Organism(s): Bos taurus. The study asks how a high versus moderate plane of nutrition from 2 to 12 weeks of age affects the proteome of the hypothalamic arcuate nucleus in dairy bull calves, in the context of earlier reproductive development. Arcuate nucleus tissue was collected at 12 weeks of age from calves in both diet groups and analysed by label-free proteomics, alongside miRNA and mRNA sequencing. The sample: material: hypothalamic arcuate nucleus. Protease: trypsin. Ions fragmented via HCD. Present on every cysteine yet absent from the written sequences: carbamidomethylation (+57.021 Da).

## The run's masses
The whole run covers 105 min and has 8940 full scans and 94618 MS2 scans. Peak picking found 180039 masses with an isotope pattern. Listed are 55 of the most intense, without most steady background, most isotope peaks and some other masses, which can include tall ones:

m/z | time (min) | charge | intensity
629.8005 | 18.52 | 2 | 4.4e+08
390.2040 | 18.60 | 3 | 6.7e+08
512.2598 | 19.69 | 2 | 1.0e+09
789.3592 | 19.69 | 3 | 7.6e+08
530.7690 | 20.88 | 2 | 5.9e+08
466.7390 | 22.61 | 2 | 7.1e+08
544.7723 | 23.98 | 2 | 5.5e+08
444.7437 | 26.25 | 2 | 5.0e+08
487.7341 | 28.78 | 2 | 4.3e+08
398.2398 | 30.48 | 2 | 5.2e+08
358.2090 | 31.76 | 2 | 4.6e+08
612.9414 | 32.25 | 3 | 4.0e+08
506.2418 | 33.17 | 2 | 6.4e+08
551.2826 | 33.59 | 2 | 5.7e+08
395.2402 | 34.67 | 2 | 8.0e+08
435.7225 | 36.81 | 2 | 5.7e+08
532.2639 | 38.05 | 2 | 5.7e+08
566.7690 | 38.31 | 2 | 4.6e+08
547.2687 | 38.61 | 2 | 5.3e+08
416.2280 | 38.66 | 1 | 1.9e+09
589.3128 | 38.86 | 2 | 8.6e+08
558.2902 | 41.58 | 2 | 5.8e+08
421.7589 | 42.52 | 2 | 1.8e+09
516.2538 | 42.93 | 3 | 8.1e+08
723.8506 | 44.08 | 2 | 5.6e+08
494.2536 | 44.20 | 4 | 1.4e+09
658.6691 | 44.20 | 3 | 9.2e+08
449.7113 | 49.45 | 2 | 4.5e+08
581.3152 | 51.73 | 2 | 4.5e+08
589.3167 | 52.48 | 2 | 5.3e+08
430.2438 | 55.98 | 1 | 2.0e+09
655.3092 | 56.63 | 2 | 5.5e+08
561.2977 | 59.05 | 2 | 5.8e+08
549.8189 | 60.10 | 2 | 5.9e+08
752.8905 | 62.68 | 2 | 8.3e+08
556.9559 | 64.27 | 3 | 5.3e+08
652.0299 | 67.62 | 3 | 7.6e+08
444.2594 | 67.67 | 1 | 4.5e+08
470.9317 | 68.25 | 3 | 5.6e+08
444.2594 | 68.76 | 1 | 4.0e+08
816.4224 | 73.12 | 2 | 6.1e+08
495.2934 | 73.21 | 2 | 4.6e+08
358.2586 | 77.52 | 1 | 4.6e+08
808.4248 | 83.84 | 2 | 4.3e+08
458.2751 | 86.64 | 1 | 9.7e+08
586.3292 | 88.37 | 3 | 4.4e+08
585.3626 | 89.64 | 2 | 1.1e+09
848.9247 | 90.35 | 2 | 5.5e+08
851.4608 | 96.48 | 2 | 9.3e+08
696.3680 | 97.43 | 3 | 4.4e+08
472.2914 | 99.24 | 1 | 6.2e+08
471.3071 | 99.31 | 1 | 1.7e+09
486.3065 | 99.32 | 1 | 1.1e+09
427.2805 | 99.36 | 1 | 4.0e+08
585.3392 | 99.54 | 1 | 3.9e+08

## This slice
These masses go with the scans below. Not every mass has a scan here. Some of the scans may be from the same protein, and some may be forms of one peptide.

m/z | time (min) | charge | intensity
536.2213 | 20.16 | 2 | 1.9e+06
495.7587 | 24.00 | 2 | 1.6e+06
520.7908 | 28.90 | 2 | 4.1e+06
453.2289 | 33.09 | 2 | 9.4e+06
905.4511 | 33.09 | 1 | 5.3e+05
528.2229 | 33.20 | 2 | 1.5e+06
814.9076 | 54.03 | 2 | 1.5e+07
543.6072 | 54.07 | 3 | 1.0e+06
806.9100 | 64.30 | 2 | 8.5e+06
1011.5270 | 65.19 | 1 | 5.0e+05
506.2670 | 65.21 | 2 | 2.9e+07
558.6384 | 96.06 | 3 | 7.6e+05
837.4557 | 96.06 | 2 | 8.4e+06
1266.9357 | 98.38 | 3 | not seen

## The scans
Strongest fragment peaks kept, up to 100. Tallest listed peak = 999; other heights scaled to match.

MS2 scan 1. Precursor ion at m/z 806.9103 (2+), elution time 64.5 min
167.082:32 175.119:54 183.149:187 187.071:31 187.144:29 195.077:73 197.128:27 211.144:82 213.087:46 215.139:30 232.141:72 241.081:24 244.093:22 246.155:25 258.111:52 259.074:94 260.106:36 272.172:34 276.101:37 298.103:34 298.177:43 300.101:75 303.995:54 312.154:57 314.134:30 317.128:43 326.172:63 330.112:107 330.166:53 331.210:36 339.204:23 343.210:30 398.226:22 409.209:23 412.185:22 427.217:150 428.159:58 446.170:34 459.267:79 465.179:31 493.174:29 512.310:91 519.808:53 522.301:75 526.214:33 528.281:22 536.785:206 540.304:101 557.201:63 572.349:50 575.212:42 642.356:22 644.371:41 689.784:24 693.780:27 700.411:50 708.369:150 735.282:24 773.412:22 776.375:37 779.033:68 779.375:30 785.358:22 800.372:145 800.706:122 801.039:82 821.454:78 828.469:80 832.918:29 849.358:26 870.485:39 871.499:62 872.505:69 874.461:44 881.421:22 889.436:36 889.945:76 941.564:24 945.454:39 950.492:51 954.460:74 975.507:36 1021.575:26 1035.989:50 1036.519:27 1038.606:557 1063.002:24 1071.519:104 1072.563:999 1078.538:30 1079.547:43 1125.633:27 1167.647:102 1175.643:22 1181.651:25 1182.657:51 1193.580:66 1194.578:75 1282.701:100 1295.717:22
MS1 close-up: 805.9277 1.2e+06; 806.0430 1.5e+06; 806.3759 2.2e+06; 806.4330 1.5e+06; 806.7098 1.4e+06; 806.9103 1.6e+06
Annotation: 175.119 (y1) | 187.071 (b2) | 232.141 (y2) | 300.101 (b3-H2O) | 317.128 (int(GMQ)) | 331.210 (y3) | 339.204 (int(PIQ)) | 428.159 (b4-H2O) | 446.170 (b4) | 459.267 (y5) | 519.808 (y10++) | 557.201 (b5-H2O) | 572.349 (y6) | 575.212 (b5) | 700.411 (y7) | 785.358 (b7) | 828.469 (y8) | 941.564 (y9) | 1021.575 (y10-NH3) | 1038.606 (y10) | 1167.647 (y11) | 1295.717 (y12)
Call: EGMQEPIQQLGAVGR
Chance of being right: 0.99
Likely co-fragmented peptide: LTDPIPTTETSIAPR [z=2] - 215.139 (b2) | 272.172 (y2) | 330.166 (b3) | 343.210 (y3) | 427.217 (b4) | 540.304 (b5) | 644.371 (y6) | 773.412 (y7) | 874.461 (y8) | 975.507 (y9) | 1072.563 (y10) | 1282.701 (y12)

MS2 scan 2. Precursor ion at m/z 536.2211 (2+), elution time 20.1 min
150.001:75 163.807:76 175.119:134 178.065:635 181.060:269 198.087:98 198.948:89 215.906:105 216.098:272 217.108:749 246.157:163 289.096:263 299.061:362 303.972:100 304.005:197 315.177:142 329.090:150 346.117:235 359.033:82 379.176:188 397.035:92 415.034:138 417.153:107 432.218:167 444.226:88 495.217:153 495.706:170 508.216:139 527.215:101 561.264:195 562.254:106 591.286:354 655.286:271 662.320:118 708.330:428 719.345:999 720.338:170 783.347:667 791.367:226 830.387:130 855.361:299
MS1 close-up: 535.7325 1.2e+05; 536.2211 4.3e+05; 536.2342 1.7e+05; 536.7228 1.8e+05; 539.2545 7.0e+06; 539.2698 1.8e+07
Annotation: 175.119 (y1) | 289.096 (b2) | 315.177 (y3-CH4SO) | 329.090 (b3-NH3) | 346.117 (b3) | 379.176 (y3) | 417.153 (b4) | 508.216 (y4) | 527.215 (parent-H2O++) | 591.286 (y5-CH4SO) | 655.286 (y5) | 662.320 (y6-CH4SO) | 719.345 (y7-CH4SO) | 783.347 (y7)
Call: CQGAFEGM[Oxidation]R
Chance of being right: 0.99
Likely co-fragmented peptide: SQM[Oxidation]FEGEAR [z=2] - 216.098 (b2) | 246.157 (y2) | 432.218 (y4) | 561.264 (y5) | 708.330 (y6) | 855.361 (y7)

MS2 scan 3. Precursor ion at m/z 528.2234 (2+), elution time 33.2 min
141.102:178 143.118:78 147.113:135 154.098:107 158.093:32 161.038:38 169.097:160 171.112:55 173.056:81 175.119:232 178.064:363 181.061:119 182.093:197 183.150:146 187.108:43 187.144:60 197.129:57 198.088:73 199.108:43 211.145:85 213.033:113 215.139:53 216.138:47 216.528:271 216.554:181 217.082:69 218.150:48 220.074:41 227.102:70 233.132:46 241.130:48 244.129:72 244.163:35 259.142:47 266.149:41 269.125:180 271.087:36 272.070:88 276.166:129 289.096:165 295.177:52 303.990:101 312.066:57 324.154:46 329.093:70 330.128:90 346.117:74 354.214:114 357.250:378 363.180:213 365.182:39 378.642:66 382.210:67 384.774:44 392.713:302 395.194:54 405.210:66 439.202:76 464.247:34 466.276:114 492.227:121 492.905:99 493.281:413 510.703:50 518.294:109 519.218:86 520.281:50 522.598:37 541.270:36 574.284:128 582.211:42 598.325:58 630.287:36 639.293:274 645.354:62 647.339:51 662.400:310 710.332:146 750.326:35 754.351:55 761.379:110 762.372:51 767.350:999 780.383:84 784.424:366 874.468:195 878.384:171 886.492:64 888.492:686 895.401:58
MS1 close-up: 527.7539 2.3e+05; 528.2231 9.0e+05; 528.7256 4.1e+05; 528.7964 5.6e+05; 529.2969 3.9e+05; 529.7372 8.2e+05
Compared with scan 2, the neutral mass is about 16.00 Da lighter. Shared peaks include that scan's b2, b3 and y1. Shifted by that mass: that scan's y3 to 363.180, y4 to 492.227, y5 to 639.293, y7 to 767.350.
Annotation: 158.093 (y1-NH3) | 175.119 (y1) | 271.087 (b2-H2O) | 272.070 (b2-NH3) | 289.096 (b2) | 329.093 (b3-NH3) | 346.117 (b3) | 363.180 (y3) | 439.202 (y8-H2O++) | 492.227 (y4) | 519.218 (parent-H2O++) | 639.293 (y5) | 710.332 (y6) | 750.326 (y7-NH3) | 767.350 (y7) | 878.384 (y8-NH3) | 895.401 (y8)
Call: CQGAFEGMR
Chance of being right: 0.99

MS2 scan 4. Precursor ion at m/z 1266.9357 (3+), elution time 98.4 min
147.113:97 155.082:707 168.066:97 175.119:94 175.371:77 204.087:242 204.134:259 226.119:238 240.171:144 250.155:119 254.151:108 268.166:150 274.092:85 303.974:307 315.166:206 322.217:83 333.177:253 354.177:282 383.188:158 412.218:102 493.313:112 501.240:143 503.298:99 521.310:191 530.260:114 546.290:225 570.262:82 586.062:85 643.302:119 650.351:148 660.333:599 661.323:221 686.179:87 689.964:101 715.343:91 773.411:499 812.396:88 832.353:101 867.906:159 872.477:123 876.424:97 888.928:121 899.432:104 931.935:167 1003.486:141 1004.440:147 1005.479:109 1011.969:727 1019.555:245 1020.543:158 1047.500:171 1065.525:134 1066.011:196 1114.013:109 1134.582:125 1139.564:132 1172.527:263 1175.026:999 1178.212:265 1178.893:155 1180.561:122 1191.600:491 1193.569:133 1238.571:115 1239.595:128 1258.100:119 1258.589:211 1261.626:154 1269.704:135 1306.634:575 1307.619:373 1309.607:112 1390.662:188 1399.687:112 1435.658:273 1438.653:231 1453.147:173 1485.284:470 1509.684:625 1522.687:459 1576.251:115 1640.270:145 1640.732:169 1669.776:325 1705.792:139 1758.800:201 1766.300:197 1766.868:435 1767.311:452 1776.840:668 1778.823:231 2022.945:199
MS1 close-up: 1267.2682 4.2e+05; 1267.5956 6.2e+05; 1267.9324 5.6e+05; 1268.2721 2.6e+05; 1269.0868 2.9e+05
Annotation: 147.113 (y1) | 155.082 (b2) | 204.134 (y2) | 226.119 (int(PQ)) | 240.171 (a3) | 250.155 (b3-H2O) | 254.151 (int(PGV)) | 268.166 (b3) | 315.166 (y3-H2O) | 333.177 (y3) | 354.177 (int(PQQ)) | 493.313 (a6) | 503.298 (b6-H2O) | 521.310 (b6) | 530.260 (int(PGVEF)) | 546.290 (y5) | 643.302 (y6-NH3) | 650.351 (b7) | 660.333 (y6) | 773.411 (y7) | 872.477 (y8) | 888.928 (b17++) | 899.432 (y16++) | 1011.969 (y18++) | 1019.555 (y9) | 1047.500 (y19++) | 1065.525 (b20++) | 1134.582 (y10) | 1191.600 (y11) | 1238.571 (b23-NH3++) | 1306.634 (y12) | 1435.658 (y13) | 1522.687 (y14) | 1669.776 (y15) | 1705.792 (b16) | 1766.300 (y32++) | 1776.840 (b17) | 2022.945 (y18)
Call: GPLPGVEFVLEHDGEEAPQQFSEDGDFVINNVEGK
Chance of being right: 0.99

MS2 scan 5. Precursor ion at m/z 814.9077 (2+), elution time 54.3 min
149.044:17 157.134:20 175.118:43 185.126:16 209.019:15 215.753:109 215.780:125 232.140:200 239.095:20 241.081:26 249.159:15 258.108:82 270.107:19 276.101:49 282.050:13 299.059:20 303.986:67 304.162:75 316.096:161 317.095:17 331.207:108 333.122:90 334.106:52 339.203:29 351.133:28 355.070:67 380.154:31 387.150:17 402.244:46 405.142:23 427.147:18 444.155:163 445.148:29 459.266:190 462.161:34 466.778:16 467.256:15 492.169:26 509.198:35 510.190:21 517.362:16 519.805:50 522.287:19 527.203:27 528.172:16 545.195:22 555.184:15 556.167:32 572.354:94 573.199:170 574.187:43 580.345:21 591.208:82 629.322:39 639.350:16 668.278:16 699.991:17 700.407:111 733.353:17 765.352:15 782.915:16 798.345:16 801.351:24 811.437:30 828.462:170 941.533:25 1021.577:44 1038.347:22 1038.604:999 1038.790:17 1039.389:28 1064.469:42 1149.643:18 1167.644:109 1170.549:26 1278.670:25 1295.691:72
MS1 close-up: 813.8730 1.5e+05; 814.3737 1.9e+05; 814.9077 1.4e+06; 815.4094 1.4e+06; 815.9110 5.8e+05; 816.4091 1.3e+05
Against scan 1, this peptide measures about 15.99 Da heavier. Shared peaks include scan 1's y5, y6, y7, y8, y10, y10++, y11 and y12. Moved by the same mass: scan 1's b4 to 462.161, b5 to 591.208, b7 to 801.351.
Annotation: 175.118 (y1) | 232.140 (y2) | 258.108 (int(QE)) | 270.107 (b3-CH4SO) | 276.101 (int(M[Oxidation]Q)) | 316.096 (b3-H2O) | 331.207 (y3) | 333.122 (int(GM[Oxidation]Q)) | 334.106 (b3) | 339.203 (int(PIQ)) | 402.244 (y4) | 405.142 (int(M[Oxidation]QE)) | 444.155 (b4-H2O) | 459.266 (y5) | 462.161 (b4) | 519.805 (y10++) | 572.354 (y6) | 573.199 (b5-H2O) | 574.187 (b5-NH3) | 580.345 (int(PIQQL)) | 591.208 (b5) | 639.350 (y12-H2O++) | 700.407 (y7) | 801.351 (b7) | 811.437 (y8-NH3) | 828.462 (y8) | 1021.577 (y10-NH3) | 1038.604 (y10) | 1149.643 (y11-H2O) | 1167.644 (y11) | 1170.549 (b10) | 1278.670 (y12-NH3) | 1295.691 (y12)
Call: EGM[Oxidation]QEPIQQLGAVGR
Chance of being right: 0.99

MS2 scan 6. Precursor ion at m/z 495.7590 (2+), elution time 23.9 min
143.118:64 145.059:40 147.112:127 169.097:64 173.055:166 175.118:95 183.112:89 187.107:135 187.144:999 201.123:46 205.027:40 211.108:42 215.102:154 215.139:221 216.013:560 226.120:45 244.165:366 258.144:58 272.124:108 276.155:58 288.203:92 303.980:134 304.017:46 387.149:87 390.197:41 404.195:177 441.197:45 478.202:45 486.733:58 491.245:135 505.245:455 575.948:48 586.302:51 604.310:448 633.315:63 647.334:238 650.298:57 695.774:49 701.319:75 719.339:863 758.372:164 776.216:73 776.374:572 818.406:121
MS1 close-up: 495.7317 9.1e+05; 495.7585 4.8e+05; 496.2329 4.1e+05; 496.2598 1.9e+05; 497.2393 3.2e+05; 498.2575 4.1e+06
Annotation: 147.112 (y1) | 187.144 (a2) | 215.139 (b2) | 258.144 (y2-H2O) | 276.155 (y2) | 390.197 (y3) | 491.245 (y4) | 647.334 (y6) | 758.372 (y7-H2O) | 776.374 (y7)
Call: TLEGVTNEK
Chance of being right: 0.99
Likely co-fragmented peptide: GDVDVTCPK [z=2] - 173.055 (b2) | 244.165 (y2) | 272.124 (b3) | 387.149 (b4) | 404.195 (y3) | 505.245 (y4) | 604.310 (y5) | 719.339 (y6) | 818.406 (y7)

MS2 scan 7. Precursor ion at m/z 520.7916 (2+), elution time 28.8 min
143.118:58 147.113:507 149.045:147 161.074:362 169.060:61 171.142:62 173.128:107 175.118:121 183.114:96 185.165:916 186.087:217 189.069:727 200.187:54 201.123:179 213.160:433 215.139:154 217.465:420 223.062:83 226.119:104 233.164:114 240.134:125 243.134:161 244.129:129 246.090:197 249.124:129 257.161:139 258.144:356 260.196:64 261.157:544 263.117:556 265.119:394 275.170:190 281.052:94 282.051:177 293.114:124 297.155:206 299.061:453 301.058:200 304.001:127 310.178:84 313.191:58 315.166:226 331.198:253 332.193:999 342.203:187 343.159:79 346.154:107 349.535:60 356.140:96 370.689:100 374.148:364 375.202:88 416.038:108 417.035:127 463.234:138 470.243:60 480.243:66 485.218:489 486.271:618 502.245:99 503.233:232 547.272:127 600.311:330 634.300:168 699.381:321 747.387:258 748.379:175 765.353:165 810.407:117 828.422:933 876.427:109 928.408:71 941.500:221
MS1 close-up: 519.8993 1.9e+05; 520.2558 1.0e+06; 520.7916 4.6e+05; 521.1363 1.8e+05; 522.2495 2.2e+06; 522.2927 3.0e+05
Annotation: 147.113 (y1) | 185.165 (a2) | 213.160 (b2) | 244.129 (y2-NH3) | 261.157 (y2) | 342.203 (b3) | 343.159 (int(EVN)) | 486.271 (y4) | 600.311 (y5) | 699.381 (y6) | 810.407 (y7-H2O) | 828.422 (y7) | 941.500 (y8)
Call: VLEVNPQNK
Chance of being right: 0.99
Likely co-fragmented peptide: YESLTDPSK [z=2] - 293.114 (b2) | 331.198 (y3) | 547.272 (y5) | 747.387 (y7) | 876.427 (y8)

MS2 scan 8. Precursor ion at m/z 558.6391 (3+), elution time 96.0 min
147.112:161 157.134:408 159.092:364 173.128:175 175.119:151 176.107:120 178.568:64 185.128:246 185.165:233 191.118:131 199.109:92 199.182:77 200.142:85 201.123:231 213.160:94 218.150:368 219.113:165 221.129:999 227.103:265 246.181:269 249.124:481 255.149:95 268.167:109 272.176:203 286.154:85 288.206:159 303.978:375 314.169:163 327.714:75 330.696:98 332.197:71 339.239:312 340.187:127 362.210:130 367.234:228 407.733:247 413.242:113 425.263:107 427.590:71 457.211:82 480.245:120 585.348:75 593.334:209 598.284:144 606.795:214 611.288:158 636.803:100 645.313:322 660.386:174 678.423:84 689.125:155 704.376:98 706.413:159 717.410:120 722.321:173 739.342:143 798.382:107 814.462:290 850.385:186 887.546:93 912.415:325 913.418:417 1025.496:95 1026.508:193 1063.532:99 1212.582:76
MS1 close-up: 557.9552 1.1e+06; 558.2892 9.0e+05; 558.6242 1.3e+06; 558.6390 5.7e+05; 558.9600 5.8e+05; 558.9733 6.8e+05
Annotation: 175.119 (y1) | 191.118 (a2) | 219.113 (b2) | 330.696 (y5++) | 332.197 (b3) | 407.733 (y7++) | 660.386 (y5) | 717.410 (y6) | 814.462 (y7)
Call: FALLQEGTPGPLQFR
Chance of being right: 0.90

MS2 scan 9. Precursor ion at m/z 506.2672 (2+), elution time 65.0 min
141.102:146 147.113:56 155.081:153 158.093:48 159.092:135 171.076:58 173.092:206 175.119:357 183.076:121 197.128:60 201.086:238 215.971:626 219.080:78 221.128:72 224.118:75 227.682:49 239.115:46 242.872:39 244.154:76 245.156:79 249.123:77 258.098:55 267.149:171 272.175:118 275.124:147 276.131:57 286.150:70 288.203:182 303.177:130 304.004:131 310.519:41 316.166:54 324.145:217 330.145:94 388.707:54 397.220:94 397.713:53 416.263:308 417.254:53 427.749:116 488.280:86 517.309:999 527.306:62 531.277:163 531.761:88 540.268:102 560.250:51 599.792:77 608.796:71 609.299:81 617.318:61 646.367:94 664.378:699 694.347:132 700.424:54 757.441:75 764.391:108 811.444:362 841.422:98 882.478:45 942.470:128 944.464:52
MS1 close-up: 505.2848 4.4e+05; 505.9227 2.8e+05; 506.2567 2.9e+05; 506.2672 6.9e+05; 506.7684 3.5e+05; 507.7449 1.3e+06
Annotation: 158.093 (y1-NH3) | 173.092 (a2) | 175.119 (y1) | 183.076 (b2-H2O) | 201.086 (b2) | 221.128 (int(FT-CO)) | 249.123 (int(FT)) | 286.150 (y2-NH3) | 303.177 (y2) | 330.145 (b3-H2O) | 397.220 (y6-H2O++) | 397.713 (y6-NH3++) | 416.263 (y3) | 517.309 (y4) | 646.367 (y5-H2O) | 664.378 (y5) | 811.444 (y6) | 882.478 (y7)
Call: EAFFTIQR
Chance of being right: 0.99

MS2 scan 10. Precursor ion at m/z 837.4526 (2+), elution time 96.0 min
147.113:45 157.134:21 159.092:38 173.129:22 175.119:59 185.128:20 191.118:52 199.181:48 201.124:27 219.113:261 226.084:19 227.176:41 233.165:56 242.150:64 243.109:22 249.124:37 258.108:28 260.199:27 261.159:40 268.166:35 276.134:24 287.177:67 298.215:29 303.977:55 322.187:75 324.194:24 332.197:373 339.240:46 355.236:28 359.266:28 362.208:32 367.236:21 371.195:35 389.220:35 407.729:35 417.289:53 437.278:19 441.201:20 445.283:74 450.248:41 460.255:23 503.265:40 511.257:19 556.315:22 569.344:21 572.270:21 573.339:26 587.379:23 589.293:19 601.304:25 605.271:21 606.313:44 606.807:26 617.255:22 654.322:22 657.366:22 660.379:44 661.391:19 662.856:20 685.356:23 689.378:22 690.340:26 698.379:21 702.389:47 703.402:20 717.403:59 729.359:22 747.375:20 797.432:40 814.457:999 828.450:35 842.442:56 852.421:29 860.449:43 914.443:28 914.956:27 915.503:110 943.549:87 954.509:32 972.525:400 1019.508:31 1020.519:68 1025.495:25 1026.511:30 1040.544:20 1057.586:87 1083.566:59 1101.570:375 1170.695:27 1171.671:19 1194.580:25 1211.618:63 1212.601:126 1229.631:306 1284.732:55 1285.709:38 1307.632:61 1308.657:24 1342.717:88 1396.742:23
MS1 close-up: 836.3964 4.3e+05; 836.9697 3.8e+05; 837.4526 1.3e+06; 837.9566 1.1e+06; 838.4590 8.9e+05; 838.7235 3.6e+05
Same neutral mass as scan 8, in a different charge state and at about the same time. The peaks in common include scan 8's b2, b3, y1, y5, y6, y7 and y7++.
Annotation: 157.134 (int(AL-CO)) | 175.119 (y1) | 185.128 (int(AL)) | 191.118 (a2) | 199.181 (int(LL-CO)) | 219.113 (b2) | 227.176 (int(LL)) | 242.150 (int(LQ)) | 258.108 (int(QE)) | 268.166 (int(GPL)) | 276.134 (int(QF)) | 298.215 (int(ALL)) | 322.187 (y2) | 332.197 (b3) | 355.236 (int(LLQ)) | 371.195 (int(LQE)) | 407.729 (y7++) | 417.289 (a4) | 445.283 (b4) | 450.248 (y3) | 556.315 (b5-NH3) | 573.339 (b5) | 606.313 (y11-H2O++) | 606.807 (y11-NH3++) | 660.379 (y5) | 662.856 (y12-H2O++) | 685.356 (b6-NH3) | 702.389 (b6) | 717.403 (y6) | 797.432 (y7-NH3) | 814.457 (y7) | 828.450 (parent-H2O++) | 842.442 (b8-H2O) | 860.449 (b8) | 915.503 (y8) | 954.509 (y9-H2O) | 972.525 (y9) | 1083.566 (y10-H2O) | 1101.570 (y10) | 1211.618 (y11-H2O) | 1212.601 (y11-NH3) | 1229.631 (y11) | 1342.717 (y12)
Call: FALLQEGTPGPLQFR
Chance of being right: 0.99
Likely co-fragmented peptide: IFQNLNGALDEVVLK [z=2] - 147.113 (y1) | 260.199 (y2) | 261.159 (b2) | 359.266 (y3) | 389.220 (b3) | 503.265 (b4) | 587.379 (y5) | 943.549 (y9) | 1057.586 (y10)

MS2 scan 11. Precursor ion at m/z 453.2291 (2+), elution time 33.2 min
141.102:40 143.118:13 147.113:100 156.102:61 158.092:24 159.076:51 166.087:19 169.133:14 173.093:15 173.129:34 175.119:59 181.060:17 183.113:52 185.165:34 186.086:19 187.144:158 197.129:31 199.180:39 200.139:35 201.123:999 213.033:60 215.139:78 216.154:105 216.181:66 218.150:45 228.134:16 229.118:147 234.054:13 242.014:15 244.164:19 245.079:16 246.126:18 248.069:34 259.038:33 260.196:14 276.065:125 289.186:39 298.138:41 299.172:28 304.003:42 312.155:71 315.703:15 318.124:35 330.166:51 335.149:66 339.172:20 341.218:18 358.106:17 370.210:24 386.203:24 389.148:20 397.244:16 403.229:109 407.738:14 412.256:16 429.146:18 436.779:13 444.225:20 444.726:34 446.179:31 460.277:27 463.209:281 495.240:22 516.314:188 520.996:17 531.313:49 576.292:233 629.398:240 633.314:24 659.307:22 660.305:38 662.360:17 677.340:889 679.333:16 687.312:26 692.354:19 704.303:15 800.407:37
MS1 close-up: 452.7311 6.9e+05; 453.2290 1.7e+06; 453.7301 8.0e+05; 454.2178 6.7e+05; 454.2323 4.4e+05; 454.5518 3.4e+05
Annotation: 158.092 (y1-NH3) | 175.119 (y1) | 187.144 (int(IT-CO)) | 197.129 (int(IT-H2O)) | 201.123 (a2) | 215.139 (int(IT)) | 229.118 (b2) | 312.155 (b3-H2O) | 318.124 (y2-NH3) | 330.166 (b3) | 335.149 (y2) | 339.172 (y5++) | 444.225 (parent-H2O++) | 446.179 (y3-NH3) | 463.209 (y3) | 576.292 (y4) | 677.340 (y5)
Call: DITLQCR
Chance of being right: 0.99

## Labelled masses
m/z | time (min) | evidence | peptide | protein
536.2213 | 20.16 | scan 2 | CQGAFEGM[Oxidation]R | IGSF1
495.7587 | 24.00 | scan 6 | TLEGVTNEK | FKBP5
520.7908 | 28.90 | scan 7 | VLEVNPQNK | FKBP5
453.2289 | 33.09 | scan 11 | DITLQCR | IGSF1
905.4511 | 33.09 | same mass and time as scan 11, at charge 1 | DITLQCR | IGSF1
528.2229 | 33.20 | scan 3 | CQGAFEGMR | IGSF1
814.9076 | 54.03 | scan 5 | EGM[Oxidation]QEPIQQLGAVGR | IGSF1
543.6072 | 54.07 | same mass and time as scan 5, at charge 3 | EGM[Oxidation]QEPIQQLGAVGR | IGSF1
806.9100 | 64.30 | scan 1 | EGMQEPIQQLGAVGR | IGSF1
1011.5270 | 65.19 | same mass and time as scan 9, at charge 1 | EAFFTIQR | IGSF1
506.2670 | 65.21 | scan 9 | EAFFTIQR | IGSF1
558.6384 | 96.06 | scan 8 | FALLQEGTPGPLQFR | IGSF1
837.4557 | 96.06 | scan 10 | FALLQEGTPGPLQFR | IGSF1
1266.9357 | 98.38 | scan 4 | GPLPGVEFVLEHDGEEAPQQFSEDGDFVINNVEGK | IGSF1

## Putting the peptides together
- Scans 1, 2, 3, 4, 5, 8, 9, 10 and 11: 6 peptides of Immunoglobulin superfamily member 1 (IGSF1, A0AAA9SNC4). These scans cover residues 759-781, 937-960 and 1220-1261 of its 1378 residues.
- Scans 6 and 7: 2 peptides of peptidylprolyl isomerase (FKBP5, G3MXV0). These scans cover residues 377-385 and 433-441 of its 457 residues.